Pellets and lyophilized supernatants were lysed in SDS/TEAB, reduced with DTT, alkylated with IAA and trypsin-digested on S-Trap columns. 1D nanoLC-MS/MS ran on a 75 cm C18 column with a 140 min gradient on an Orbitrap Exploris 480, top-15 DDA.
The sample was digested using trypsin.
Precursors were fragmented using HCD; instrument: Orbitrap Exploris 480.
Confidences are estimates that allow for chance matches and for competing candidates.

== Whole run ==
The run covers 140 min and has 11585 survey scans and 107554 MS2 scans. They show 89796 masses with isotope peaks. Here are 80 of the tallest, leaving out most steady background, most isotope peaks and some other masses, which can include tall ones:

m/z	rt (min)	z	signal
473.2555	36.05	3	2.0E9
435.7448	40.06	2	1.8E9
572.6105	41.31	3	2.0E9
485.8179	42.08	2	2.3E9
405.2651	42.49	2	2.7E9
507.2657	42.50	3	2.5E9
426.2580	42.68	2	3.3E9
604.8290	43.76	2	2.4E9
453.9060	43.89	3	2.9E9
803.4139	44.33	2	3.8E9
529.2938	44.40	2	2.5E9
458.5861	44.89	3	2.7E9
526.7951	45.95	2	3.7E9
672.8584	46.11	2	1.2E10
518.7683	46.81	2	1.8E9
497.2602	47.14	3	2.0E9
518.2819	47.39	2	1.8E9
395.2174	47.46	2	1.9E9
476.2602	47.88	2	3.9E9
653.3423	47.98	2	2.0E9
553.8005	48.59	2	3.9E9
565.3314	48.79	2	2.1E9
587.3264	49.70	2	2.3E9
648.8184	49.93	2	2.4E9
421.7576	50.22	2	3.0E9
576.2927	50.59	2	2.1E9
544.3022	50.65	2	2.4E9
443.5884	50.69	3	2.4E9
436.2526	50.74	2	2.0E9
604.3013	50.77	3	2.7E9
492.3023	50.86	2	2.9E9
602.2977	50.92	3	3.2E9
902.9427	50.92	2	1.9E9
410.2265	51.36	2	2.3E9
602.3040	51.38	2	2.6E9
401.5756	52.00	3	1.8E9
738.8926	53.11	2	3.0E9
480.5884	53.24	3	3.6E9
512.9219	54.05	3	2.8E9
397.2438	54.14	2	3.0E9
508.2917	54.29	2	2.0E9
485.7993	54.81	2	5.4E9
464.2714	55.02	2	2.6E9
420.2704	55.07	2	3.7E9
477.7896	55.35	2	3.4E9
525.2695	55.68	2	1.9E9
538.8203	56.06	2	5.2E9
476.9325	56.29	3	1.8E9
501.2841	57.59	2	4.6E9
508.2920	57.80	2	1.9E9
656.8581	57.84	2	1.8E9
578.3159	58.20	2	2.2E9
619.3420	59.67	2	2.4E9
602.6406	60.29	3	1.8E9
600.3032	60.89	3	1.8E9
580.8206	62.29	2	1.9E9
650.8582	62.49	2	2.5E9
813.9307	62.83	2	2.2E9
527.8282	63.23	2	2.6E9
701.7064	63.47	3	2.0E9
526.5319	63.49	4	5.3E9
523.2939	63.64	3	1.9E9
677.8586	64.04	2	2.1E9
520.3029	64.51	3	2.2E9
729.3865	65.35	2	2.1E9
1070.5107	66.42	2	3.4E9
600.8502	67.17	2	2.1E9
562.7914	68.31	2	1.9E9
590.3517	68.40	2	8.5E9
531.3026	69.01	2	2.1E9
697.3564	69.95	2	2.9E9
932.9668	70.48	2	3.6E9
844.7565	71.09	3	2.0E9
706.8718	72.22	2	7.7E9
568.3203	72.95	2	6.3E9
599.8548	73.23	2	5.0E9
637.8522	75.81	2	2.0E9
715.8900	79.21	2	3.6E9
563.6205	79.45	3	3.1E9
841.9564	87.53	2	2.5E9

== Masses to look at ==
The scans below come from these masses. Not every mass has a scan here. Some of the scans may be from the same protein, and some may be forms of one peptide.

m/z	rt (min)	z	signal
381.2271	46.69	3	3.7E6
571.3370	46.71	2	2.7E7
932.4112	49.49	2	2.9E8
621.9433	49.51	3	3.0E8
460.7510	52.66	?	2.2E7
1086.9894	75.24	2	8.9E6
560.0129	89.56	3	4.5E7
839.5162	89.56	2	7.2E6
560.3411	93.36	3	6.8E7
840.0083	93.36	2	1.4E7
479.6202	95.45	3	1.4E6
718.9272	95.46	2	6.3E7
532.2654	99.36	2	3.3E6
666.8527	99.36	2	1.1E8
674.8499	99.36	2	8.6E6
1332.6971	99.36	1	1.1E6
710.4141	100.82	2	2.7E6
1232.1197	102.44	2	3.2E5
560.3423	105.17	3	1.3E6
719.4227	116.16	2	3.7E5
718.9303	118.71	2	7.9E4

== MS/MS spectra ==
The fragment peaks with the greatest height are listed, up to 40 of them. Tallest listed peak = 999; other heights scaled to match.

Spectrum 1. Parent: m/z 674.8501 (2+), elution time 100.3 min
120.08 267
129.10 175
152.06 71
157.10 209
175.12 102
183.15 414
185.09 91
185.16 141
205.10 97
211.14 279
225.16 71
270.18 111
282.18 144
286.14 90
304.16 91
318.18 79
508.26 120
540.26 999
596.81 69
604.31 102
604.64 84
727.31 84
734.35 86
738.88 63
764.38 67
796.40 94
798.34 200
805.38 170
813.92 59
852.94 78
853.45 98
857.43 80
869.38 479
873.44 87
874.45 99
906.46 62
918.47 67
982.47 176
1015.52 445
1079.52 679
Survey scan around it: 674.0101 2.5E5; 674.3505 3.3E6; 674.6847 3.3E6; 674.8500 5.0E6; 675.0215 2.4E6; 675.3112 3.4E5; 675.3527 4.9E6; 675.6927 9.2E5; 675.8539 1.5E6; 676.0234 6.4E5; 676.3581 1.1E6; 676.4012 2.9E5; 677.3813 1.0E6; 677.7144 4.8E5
What each peak is: {"y1": 175.12, "y2": 304.16, "y5": 727.31, "y6": 798.34, "y7": 869.38, "y8": 982.47, "y9": 1079.52, "y9 2+": 540.26, "y10 2+": 596.81, "b2": 157.10, "b3": 270.18, "y6-CH4SO": 734.35, "y7-CH4SO": 805.38, "y8-CH4SO": 918.47, "y9-CH4SO": 1015.52, "y9-CH4SO 2+": 508.26, "a2": 129.10, "int IP-CO": 183.15, "int IP": 211.14, "int PLA": 282.18, "imm(F)": 120.08}
Hits:
1. GVIPLAAM(ox)FEER (confidence 0.99)
From: ROK family protein (DWX27_13795, A0A3E4KXF6, Bacteroides intestinalis)

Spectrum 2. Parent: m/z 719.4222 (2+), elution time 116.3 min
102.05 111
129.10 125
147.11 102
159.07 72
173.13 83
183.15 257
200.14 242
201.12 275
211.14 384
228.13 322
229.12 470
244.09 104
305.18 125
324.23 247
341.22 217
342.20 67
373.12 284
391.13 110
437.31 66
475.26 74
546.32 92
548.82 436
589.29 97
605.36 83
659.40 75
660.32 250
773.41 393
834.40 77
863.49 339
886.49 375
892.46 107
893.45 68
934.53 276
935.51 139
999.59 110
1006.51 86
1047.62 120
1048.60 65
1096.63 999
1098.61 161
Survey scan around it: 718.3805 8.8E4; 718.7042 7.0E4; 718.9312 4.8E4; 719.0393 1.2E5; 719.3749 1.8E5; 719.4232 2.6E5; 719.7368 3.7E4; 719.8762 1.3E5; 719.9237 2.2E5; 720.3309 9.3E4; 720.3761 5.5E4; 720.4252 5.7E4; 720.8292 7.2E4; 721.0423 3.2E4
What each peak is: {"y1": 147.11, "y5": 475.26, "y6": 589.29, "y7": 660.32, "y8": 773.41, "y9": 886.49, "y10": 999.59, "y11": 1096.63, "y11 2+": 548.82, "y12 2+": 605.36, "b2": 229.12, "b3": 342.20, "y1-H2O": 129.10, "a2": 201.12, "int LP-CO": 183.15, "int LP": 211.14, "int LLP": 324.23}
Hits:
1. N(deam)LLPLIIANGGVDK (confidence 0.55)
2. NLLPLIIANGGVDK selected as M+1 (confidence 0.45)
Either deamidation, or the instrument picked a heavier isotope.
From: ROK family protein (DWX27_13795, A0A3E4KXF6, Bacteroides intestinalis)

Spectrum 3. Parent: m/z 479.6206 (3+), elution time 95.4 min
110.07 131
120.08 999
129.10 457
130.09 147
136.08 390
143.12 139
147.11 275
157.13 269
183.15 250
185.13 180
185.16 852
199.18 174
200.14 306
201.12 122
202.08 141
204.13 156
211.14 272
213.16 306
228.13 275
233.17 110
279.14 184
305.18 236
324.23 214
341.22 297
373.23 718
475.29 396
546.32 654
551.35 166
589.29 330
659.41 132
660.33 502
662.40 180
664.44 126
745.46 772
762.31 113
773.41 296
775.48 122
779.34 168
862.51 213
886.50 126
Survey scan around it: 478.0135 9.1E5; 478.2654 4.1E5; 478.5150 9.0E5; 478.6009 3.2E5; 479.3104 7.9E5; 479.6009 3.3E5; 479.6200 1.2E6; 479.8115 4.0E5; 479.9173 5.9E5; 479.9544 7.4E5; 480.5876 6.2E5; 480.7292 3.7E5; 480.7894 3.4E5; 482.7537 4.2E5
What each peak is: {"y1": 147.11, "y6": 589.29, "y7": 660.33, "y8": 773.41, "y9": 886.50, "b2": 228.13, "b3": 341.22, "b5": 551.35, "b6": 664.44, "y1-H2O": 129.10, "y1-NH3": 130.09, "a2": 200.14, "int LLP": 324.23}
Hits:
1. NLLPLIIANGGVDK (confidence 0.99)
From: ROK family protein (DWX27_13795, A0A3E4KXF6, Bacteroides intestinalis)
Further peaks fit a co-eluting peptide: ENM(ox)LAGFIAGITGK [z=3] - y2 204.13, y3 305.18, y6 546.32, y7 659.41, b7 779.34

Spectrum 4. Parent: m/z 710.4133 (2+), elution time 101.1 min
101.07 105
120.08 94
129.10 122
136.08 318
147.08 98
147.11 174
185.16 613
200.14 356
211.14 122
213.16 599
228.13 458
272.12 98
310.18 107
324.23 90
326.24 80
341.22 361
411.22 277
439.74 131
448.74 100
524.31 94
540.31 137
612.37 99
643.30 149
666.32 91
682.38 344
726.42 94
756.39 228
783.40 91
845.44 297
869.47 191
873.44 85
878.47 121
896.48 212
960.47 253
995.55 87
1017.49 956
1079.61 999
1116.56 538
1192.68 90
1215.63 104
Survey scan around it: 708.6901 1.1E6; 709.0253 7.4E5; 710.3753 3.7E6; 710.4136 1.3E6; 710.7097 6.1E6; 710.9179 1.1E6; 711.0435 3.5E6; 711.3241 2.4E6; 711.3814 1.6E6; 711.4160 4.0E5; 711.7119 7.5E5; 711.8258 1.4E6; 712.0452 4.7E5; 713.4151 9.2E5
What each peak is: {"y1": 147.11, "y7": 643.30, "y8": 756.39, "y9": 869.47, "y11": 1079.61, "y11 2+": 540.31, "b2": 228.13, "b3": 341.22, "y1-H2O": 129.10, "a2": 200.14, "int GVD": 272.12, "int LLP": 324.23}
Hits:
1. NLLPLIIAN(-nh3)GGVDK (confidence 0.35)
From: ROK family protein (DWX27_13795, A0A3E4KXF6, Bacteroides intestinalis), if the peptide is right

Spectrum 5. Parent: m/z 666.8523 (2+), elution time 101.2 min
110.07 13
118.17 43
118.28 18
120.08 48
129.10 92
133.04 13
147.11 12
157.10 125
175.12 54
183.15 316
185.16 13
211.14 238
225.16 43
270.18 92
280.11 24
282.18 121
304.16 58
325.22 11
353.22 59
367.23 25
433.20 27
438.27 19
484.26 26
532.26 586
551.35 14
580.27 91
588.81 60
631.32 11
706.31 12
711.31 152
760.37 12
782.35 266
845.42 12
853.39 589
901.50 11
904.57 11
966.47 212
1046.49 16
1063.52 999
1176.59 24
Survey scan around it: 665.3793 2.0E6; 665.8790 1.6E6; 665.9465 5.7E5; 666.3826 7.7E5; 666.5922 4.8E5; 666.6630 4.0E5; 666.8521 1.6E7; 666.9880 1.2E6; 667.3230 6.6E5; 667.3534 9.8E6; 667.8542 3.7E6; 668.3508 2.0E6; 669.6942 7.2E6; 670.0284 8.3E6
Compared with scan 1, this peptide measures about 16.00 Da lighter. The peaks in common include scan 1's b2, b3, y1 and y2. Shifted by that mass: scan 1's y5 to 711.31, y6 to 782.35, y7 to 853.39, y8 to 966.47, y9 to 1063.52.
What each peak is: {"y1": 175.12, "y2": 304.16, "y3": 433.20, "y4": 580.27, "y5": 711.31, "y6": 782.35, "y7": 853.39, "y8": 966.47, "y9": 1063.52, "y9 2+": 532.26, "y10 2+": 588.81, "b2": 157.10, "b3": 270.18, "b4": 367.23, "b6": 551.35, "y9-NH3": 1046.49, "a2": 129.10, "int IP-CO": 183.15, "int IP": 211.14, "int PLA": 282.18, "int PLAA": 353.22, "int PLAAM": 484.26, "imm(F)": 120.08}
Hits:
1. GVIPLAAMFEER (confidence 0.99)
From: ROK family protein (DWX27_13795, A0A3E4KXF6, Bacteroides intestinalis)

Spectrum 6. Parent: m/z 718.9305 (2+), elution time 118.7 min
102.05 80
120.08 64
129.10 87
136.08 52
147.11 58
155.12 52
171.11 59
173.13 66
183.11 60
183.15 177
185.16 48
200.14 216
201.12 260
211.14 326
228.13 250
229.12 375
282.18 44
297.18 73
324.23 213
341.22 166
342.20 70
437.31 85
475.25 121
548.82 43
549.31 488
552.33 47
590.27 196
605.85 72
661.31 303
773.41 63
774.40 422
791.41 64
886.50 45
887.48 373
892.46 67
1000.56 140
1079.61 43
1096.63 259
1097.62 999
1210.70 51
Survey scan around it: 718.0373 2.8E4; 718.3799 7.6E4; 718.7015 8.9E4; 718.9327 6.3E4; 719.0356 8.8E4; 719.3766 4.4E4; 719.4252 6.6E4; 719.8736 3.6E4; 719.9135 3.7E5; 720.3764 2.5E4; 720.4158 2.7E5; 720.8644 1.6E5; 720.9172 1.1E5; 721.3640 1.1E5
The same neutral mass as scan 3, at another charge, but 23 min later. Recurring here: that scan's b2, b3, y1, y8 and y9.
What each peak is: {"y1": 147.11, "y5": 475.25, "y8": 773.41, "y9": 886.50, "y11": 1096.63, "y11 2+": 548.82, "b2": 228.13, "b3": 341.22, "y1-H2O": 129.10, "y11-NH3": 1079.61, "a2": 200.14}
Hits:
1. NLLPLIIANGGVDK (confidence 0.90)
From: ROK family protein (DWX27_13795, A0A3E4KXF6, Bacteroides intestinalis)

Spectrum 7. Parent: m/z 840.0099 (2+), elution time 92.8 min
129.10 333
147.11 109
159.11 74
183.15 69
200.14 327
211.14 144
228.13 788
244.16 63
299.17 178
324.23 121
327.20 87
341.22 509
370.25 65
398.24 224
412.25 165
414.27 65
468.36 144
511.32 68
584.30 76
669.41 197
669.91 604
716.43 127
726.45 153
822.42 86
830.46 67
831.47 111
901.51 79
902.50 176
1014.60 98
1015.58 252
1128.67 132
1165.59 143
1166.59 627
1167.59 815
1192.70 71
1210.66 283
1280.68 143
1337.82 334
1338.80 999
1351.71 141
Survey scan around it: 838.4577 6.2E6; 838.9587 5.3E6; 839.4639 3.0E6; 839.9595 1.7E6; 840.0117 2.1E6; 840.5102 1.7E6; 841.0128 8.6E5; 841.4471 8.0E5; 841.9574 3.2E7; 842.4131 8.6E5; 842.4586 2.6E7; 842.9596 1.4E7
Compared with scan 6, the neutral mass is about 242.16 Da heavier. The peaks in common include that scan's b2, b3 and y1. Shifted by that mass, divided by the ion's charge: that scan's y8 to 1015.58 (y10 here), y9 to 1128.67 (y11 here), y11 to 1338.80 (y13 here), y11 2+ to 669.91 (y13 2+ here).
What each peak is: {"y1": 147.11, "y7": 716.43, "y8": 831.47, "y9": 902.50, "y10": 1015.58, "y11": 1128.67, "y13": 1338.80, "y13 2+": 669.91, "y14 2+": 726.45, "b2": 228.13, "b3": 341.22, "y1-H2O": 129.10, "a2": 200.14, "int LP-CO": 183.15, "int LP": 211.14, "int LLP": 324.23}
Hits:
1. NLLPLIIAN(deam)GGVDKIK (confidence 0.98)
From: ROK family protein (DWX27_13795, A0A3E4KXF6, Bacteroides intestinalis)

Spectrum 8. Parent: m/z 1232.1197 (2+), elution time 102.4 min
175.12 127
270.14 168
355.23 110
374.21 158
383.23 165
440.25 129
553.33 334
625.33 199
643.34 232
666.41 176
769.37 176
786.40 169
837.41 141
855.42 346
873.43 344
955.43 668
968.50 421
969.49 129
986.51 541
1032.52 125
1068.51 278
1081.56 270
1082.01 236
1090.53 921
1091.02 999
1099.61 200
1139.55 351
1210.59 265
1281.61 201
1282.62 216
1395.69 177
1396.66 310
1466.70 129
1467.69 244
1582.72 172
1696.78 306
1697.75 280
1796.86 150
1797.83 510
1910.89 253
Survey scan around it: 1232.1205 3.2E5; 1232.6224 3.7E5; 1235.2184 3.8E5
What each peak is: {"y1": 175.12, "y4": 374.21, "y7": 769.37, "y9": 955.43, "y10": 1068.51, "y11": 1139.55, "y12": 1210.59, "y13": 1281.61, "y14": 1396.66, "y15": 1467.69, "y16": 1582.72, "y17": 1696.78, "y18": 1797.83, "y19": 1910.89, "y22 2+": 1090.53, "b6": 553.33, "b7": 666.41, "b15": 1395.69, "y22-NH3 2+": 1082.01, "int PTA": 270.14, "int IPTA": 383.23, "y13 iso1": 1282.62}
Hits:
1. LGIPTALTNDAN(deam)AAAIGEMTYGAAR (confidence 0.90)
From: ROK family protein (DWX27_13795, A0A3E4KXF6, Bacteroides intestinalis)

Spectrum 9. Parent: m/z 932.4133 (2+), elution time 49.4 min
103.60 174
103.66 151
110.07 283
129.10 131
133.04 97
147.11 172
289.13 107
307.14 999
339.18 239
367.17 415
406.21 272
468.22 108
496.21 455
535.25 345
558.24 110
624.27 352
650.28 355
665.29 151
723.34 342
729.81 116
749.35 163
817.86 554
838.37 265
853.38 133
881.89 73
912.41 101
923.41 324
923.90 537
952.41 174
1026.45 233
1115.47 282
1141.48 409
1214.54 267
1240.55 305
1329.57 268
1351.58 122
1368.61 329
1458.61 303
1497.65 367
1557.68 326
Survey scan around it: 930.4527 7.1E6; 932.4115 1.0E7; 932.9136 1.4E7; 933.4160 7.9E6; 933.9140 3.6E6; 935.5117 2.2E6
What each peak is: {"y1": 147.11, "y2": 307.14, "y3": 406.21, "y4": 535.25, "y5": 650.28, "y6": 749.35, "y7": 912.41, "y8": 1026.45, "y9": 1141.48, "y10": 1240.55, "y11": 1368.61, "y12": 1497.65, "y13 2+": 817.86, "y14 2+": 853.38, "y15 2+": 881.89, "b4": 367.17, "b5": 496.21, "b6": 624.27, "b7": 723.34, "b8": 838.37, "b9": 952.41, "b10": 1115.47, "b10 2+": 558.24, "b11": 1214.54, "b12": 1329.57, "b12 2+": 665.29, "b13": 1458.61, "b13 2+": 729.81, "b14": 1557.68, "y1-H2O": 129.10, "y2-H2O": 289.13, "y11-NH3": 1351.58, "a4": 339.18, "a5": 468.22, "p-H2O 2+": 923.41, "p-NH3 2+": 923.90, "imm(H)": 110.07, "imm(C(cam))": 133.04}
Hits:
1. TGAHEQVDNYVDEVC(cam)K (confidence 0.99)
From: ROK family protein (DWX27_13795, A0A3E4KXF6, Bacteroides intestinalis)

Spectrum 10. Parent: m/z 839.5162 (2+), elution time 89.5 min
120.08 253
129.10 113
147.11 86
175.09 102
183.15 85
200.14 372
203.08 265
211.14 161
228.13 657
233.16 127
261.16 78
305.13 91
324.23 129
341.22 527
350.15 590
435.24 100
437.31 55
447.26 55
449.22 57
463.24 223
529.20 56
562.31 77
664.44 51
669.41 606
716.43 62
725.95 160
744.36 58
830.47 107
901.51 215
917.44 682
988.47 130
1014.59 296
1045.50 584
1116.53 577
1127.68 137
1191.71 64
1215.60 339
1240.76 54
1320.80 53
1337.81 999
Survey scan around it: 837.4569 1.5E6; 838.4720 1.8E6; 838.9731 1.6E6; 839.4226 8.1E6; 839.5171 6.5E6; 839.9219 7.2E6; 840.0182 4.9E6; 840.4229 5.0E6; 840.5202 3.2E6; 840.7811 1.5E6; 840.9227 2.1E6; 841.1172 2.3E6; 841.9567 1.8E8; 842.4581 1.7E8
Against scan 7, the neutral mass is about 0.99 Da lighter. The peaks in common include scan 7's b2, b3, y1 and y7. Shifted by that mass: scan 7's y8 to 830.47, y9 to 901.51, y10 to 1014.59, y11 to 1127.68, y13 to 1337.81.
What each peak is: {"y1": 147.11, "y7": 716.43, "y8": 830.47, "y9": 901.51, "y10": 1014.59, "y11": 1127.68, "y12": 1240.76, "y13": 1337.81, "y13 2+": 669.41, "y14 2+": 725.95, "b2": 228.13, "b3": 341.22, "b6": 664.44, "y1-H2O": 129.10, "a2": 200.14, "int LP-CO": 183.15, "int LP": 211.14, "int LLP": 324.23, "int LLPL": 437.31}
Hits:
1. NLLPLIIANGGVDKIK (confidence 0.99)
From: ROK family protein (DWX27_13795, A0A3E4KXF6, Bacteroides intestinalis)
Further peaks fit a co-eluting peptide: AMFIVAGAPANMDELK [z=2] - b2 203.08, b3 350.15, b4 463.24, b5 562.31, y8 917.44, y9 988.47, y10 1045.50, y11 1116.53, y12 1215.60

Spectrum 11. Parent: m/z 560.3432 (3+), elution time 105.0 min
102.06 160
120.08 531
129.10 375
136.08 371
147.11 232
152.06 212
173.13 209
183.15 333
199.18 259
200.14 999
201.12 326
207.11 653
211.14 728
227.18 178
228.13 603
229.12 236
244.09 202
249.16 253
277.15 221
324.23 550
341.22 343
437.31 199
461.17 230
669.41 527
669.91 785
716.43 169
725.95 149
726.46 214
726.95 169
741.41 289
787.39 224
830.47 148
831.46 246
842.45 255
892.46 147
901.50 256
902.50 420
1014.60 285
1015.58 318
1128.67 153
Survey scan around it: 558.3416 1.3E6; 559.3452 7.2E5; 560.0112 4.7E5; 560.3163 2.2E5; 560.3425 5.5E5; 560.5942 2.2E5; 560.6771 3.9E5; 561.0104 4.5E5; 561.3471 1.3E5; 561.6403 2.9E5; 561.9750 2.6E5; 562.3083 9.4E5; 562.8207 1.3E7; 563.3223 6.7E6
Same neutral mass as scan 7, at another charge, but 12 min later. Shared peaks include scan 7's y1, y7, y8, y9, y10, y11, y13 2+ and y14 2+.
What each peak is: {"y1": 147.11, "y7": 716.43, "y8": 831.46, "y9": 902.50, "y10": 1015.58, "y11": 1128.67, "y13 2+": 669.91, "y14 2+": 726.46, "b2": 228.13, "b3": 341.22, "y1-H2O": 129.10, "a2": 200.14, "int AN(deam)G": 244.09, "int LLP": 324.23, "int LLPL": 437.31}
Hits:
1. NLLPLIIAN(deam)GGVDKIK (confidence 0.98)
From: ROK family protein (DWX27_13795, A0A3E4KXF6, Bacteroides intestinalis)

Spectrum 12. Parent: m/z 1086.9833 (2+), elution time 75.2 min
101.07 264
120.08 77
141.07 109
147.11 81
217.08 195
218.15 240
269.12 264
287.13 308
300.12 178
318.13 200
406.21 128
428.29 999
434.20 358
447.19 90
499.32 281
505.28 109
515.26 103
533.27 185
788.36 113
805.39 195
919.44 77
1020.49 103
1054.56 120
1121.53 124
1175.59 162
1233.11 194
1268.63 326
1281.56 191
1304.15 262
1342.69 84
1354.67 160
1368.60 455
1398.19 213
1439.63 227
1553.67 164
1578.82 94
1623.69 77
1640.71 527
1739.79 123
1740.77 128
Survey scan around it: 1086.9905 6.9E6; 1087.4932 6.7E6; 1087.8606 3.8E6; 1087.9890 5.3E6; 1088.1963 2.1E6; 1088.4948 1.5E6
What each peak is: no assignments
Hits: no peptide assigned

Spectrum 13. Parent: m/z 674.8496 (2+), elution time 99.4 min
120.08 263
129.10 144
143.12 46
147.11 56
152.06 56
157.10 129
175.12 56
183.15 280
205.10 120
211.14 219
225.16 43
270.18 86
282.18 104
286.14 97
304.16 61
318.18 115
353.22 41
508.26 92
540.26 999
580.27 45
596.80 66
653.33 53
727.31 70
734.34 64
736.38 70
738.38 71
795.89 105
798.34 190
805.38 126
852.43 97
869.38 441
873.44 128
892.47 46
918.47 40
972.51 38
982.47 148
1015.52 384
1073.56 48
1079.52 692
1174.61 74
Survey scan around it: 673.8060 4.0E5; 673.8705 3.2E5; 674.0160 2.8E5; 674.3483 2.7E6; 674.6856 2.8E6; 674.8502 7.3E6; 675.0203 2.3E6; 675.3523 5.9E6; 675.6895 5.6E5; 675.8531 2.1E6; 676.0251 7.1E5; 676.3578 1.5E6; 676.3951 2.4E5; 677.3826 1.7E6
The same precursor as scan 1. Recurring here: that scan's y2, y5, y6, y7, y8, y9, y9 2+ and y10 2+.
What each peak is: {"y1": 175.12, "y2": 304.16, "y4": 580.27, "y5": 727.31, "y6": 798.34, "y7": 869.38, "y8": 982.47, "y9": 1079.52, "y9 2+": 540.26, "y10 2+": 596.80, "b2": 157.10, "b3": 270.18, "y6-CH4SO": 734.34, "y7-CH4SO": 805.38, "y8-CH4SO": 918.47, "y9-CH4SO": 1015.52, "y9-CH4SO 2+": 508.26, "a2": 129.10, "int IP-CO": 183.15, "int IP": 211.14, "int PLA": 282.18, "int PLAA": 353.22, "imm(F)": 120.08}
Hits:
1. GVIPLAAM(ox)FEER (confidence 0.99)
From: ROK family protein (DWX27_13795, A0A3E4KXF6, Bacteroides intestinalis)
Further peaks fit a co-eluting peptide: FGILDGLMTTVHSTTATQK [z=3] - y1 147.11, b2 205.10, b3 318.18, y7 736.38, y8 873.44, y9 972.51, y10 1073.56, y11 1174.61

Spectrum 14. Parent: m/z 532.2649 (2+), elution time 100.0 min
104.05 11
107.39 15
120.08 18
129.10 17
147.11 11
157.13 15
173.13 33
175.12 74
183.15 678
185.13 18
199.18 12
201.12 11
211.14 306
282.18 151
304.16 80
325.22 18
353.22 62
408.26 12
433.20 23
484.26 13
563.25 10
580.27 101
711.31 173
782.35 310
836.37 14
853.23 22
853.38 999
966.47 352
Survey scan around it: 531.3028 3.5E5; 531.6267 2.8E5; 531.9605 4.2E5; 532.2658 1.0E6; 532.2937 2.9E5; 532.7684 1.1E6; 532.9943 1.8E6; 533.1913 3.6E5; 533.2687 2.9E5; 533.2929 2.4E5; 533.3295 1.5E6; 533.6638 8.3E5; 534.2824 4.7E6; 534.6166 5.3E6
Compared with scan 5, this peptide measures about 269.17 Da lighter. The two peak together, so the shorter may have broken off the longer in the ion source. Recurring here: that scan's y1, y2, y3, y4, y5, y6, y7 and y8. Shifted by that mass: that scan's b6 to 282.18 (b3 here).
What each peak is: {"y1": 175.12, "y2": 304.16, "y3": 433.20, "y4": 580.27, "y5": 711.31, "y6": 782.35, "y7": 853.38, "y8": 966.47, "b2": 211.14, "b3": 282.18, "b4": 353.22, "b5": 484.26, "y4-NH3": 563.25, "y7-NH3": 836.37, "a2": 183.15, "a4": 325.22, "int LA-CO": 157.13, "int LA": 185.13, "imm(M)": 104.05, "imm(F)": 120.08}
Hits:
1. PLAAMFEER (confidence 0.99)
From: ROK family protein (DWX27_13795, A0A3E4KXF6, Bacteroides intestinalis)

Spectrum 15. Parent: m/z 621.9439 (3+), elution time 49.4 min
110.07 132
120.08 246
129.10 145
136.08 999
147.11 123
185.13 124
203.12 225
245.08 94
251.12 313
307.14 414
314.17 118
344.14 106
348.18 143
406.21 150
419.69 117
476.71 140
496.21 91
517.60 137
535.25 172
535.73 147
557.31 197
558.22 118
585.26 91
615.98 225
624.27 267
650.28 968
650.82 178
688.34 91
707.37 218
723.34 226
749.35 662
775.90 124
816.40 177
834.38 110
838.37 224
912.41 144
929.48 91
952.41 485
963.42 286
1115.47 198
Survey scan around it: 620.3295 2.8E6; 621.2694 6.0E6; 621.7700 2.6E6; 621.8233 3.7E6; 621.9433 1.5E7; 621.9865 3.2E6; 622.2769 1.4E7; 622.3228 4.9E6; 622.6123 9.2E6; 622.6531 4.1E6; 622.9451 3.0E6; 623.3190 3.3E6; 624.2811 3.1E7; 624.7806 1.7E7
The same neutral mass as scan 9, at another charge and at about the same time. Recurring here: that scan's b10, y1, y2, y3, y4, y5, y6 and y7.
What each peak is: {"y1": 147.11, "y2": 307.14, "y3": 406.21, "y4": 535.25, "y5": 650.28, "y6": 749.35, "y7": 912.41, "b5": 496.21, "b6": 624.27, "b7": 723.34, "b8": 838.37, "b8 2+": 419.69, "b9": 952.41, "b9 2+": 476.71, "b10": 1115.47, "y1-H2O": 129.10, "int DE": 245.08, "int VDE": 344.14, "imm(H)": 110.07, "imm(Y)": 136.08}
Hits:
1. TGAHEQVDNYVDEVC(cam)K (confidence 0.99)
From: ROK family protein (DWX27_13795, A0A3E4KXF6, Bacteroides intestinalis)
Further peaks fit a co-eluting peptide: IAEIQDNNIGR [z=2] - b2 185.13, b3 314.17, y6 688.34, y7 816.40, y8 929.48

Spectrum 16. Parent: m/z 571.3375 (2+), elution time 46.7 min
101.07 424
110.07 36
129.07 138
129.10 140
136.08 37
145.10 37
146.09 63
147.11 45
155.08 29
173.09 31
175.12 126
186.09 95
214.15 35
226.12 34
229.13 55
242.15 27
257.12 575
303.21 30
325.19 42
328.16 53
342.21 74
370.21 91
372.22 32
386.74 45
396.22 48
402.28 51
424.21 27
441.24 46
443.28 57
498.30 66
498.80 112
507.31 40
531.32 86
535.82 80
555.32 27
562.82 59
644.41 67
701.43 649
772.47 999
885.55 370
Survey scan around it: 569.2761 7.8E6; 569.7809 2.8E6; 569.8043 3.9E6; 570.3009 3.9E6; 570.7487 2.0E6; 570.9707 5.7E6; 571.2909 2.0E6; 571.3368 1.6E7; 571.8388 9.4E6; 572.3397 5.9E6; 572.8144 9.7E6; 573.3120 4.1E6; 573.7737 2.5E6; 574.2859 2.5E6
What each peak is: {"y1": 175.12, "y4": 531.32, "y5": 644.41, "y6": 701.43, "y7": 772.47, "y7 2+": 386.74, "b2": 242.15, "b3": 370.21, "b4": 441.24, "b4-NH3": 424.21, "a2": 214.15, "a3": 342.21, "p-NH3 2+": 562.82, "int AG": 129.07, "int QQ-CO": 229.13, "int QQ": 257.12, "int QQA": 328.16, "imm(Q)": 101.07}
Hits:
1. LQQAGLKDIR (confidence 0.85)
2. QLQAGLKDIR (confidence 0.15)
The order of two neighbouring residues is in doubt.
From: Putative 3-deoxy-7-phosphoheptulonate synthase (HMPREF2531_00240, A0A139LVB9, Bacteroides intestinalis)

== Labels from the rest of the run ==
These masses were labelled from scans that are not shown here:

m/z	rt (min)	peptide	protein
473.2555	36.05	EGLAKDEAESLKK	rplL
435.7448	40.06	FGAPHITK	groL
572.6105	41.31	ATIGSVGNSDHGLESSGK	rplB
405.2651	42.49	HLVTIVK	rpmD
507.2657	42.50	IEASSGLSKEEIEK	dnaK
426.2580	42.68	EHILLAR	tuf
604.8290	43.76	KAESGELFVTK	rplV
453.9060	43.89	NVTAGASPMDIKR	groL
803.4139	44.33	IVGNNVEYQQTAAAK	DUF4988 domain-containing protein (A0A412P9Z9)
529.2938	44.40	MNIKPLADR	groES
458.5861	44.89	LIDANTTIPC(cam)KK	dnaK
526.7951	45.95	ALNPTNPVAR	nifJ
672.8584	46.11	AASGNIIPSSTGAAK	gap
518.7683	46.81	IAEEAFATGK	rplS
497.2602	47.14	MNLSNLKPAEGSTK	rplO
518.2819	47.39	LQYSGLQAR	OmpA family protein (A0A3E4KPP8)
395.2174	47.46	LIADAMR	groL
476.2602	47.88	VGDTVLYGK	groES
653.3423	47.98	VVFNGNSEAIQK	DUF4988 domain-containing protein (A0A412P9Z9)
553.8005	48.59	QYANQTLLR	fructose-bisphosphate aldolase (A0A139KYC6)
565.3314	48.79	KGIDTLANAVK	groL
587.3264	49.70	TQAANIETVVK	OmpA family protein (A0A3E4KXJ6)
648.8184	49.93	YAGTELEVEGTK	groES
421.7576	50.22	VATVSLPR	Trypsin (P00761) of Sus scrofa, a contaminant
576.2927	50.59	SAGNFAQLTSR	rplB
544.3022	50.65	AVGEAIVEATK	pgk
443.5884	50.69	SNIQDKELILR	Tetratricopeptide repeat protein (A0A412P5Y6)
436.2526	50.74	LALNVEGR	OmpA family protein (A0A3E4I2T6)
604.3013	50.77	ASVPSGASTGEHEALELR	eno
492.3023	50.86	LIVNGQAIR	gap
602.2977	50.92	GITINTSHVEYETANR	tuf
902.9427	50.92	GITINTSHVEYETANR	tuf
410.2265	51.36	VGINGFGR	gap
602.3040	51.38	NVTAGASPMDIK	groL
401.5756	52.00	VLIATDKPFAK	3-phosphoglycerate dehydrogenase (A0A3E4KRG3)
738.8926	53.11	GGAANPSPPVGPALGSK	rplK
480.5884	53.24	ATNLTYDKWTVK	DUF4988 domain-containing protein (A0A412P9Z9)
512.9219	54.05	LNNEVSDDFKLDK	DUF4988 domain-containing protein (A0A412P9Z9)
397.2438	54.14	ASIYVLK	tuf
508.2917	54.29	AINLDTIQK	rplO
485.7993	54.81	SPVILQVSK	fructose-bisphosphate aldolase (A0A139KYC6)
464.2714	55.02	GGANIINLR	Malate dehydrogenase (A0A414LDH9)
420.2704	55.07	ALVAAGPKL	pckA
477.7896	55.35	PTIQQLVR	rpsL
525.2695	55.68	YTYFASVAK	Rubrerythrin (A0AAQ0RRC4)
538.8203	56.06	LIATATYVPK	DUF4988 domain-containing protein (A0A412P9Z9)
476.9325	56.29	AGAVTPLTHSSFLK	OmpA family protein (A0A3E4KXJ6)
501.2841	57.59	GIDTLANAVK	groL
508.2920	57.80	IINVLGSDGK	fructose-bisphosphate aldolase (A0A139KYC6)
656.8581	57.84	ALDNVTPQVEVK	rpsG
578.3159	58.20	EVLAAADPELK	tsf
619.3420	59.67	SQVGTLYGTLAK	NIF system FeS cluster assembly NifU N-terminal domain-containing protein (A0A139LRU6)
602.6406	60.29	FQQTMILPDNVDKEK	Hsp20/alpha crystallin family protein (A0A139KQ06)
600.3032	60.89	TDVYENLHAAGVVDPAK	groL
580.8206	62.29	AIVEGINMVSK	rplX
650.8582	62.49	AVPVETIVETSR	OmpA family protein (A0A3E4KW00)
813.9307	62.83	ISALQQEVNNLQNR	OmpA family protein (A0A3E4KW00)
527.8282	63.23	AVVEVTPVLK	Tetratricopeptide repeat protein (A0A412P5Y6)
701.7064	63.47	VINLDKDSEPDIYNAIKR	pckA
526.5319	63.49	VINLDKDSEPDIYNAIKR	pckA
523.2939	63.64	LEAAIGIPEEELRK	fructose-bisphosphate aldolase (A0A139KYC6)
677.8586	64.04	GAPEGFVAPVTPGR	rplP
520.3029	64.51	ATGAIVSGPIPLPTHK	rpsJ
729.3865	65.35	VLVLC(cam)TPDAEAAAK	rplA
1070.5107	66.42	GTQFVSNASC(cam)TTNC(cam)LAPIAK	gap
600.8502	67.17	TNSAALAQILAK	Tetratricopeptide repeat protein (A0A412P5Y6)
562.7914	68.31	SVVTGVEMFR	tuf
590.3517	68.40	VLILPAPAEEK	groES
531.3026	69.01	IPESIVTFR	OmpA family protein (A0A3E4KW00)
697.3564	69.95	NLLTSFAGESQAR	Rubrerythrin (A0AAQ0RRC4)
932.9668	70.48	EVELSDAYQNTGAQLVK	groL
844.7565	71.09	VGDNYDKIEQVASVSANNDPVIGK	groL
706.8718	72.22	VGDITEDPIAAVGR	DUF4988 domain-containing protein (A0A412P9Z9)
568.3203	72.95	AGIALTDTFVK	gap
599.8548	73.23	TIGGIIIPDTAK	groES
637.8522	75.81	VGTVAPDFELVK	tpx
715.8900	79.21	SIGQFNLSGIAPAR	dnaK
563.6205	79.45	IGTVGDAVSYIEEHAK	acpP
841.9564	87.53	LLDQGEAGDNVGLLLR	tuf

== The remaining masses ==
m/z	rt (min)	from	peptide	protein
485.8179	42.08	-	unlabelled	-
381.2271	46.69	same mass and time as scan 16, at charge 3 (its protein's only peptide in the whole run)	LQQAGLKDIR	Putative 3-deoxy-7-phosphoheptulonate synthase (A0A139LVB9) (rests on one peptide)
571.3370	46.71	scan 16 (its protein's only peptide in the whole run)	LQQAGLKDIR	Putative 3-deoxy-7-phosphoheptulonate synthase (A0A139LVB9) (rests on one peptide)
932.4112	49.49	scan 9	TGAHEQVDNYVDEVC(cam)K	ROK family protein (A0A3E4KXF6)
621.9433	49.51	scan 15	TGAHEQVDNYVDEVC(cam)K	ROK family protein (A0A3E4KXF6)
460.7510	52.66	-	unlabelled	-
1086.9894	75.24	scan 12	unlabelled	-
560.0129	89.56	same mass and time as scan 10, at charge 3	NLLPLIIANGGVDKIK	ROK family protein (A0A3E4KXF6)
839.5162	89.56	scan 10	NLLPLIIANGGVDKIK	ROK family protein (A0A3E4KXF6)
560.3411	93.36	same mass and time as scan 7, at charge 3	NLLPLIIAN(deam)GGVDKIK	ROK family protein (A0A3E4KXF6)
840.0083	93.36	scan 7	NLLPLIIAN(deam)GGVDKIK	ROK family protein (A0A3E4KXF6)
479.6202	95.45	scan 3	NLLPLIIANGGVDK	ROK family protein (A0A3E4KXF6)
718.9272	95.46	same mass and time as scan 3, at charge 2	NLLPLIIANGGVDK	ROK family protein (A0A3E4KXF6)
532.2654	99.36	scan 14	PLAAMFEER	ROK family protein (A0A3E4KXF6)
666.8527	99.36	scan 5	GVIPLAAMFEER	ROK family protein (A0A3E4KXF6)
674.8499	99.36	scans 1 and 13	GVIPLAAM(ox)FEER	ROK family protein (A0A3E4KXF6)
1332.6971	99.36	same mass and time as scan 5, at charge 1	GVIPLAAMFEER	ROK family protein (A0A3E4KXF6)
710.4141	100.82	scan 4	NLLPLIIAN(-nh3)GGVDK (only a guess)	ROK family protein (A0A3E4KXF6), if the peptide is right
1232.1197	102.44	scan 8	LGIPTALTNDAN(deam)AAAIGEMTYGAAR	ROK family protein (A0A3E4KXF6)
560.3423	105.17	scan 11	NLLPLIIAN(deam)GGVDKIK	ROK family protein (A0A3E4KXF6)
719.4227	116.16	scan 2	N(deam)LLPLIIANGGVDK (uncertain)	ROK family protein (A0A3E4KXF6)
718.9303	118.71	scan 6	NLLPLIIANGGVDK	ROK family protein (A0A3E4KXF6)

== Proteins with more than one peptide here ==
- Scans 1, 2, 3, 5, 6, 7, 8, 9, 10, 11, 13, 14 and 15: 6 peptides of ROK family protein (DWX27_13795, A0A3E4KXF6, Bacteroides intestinalis). These scans cover residues 39-70 and 96-132 of its 326 residues. Scan 4 may belong here too.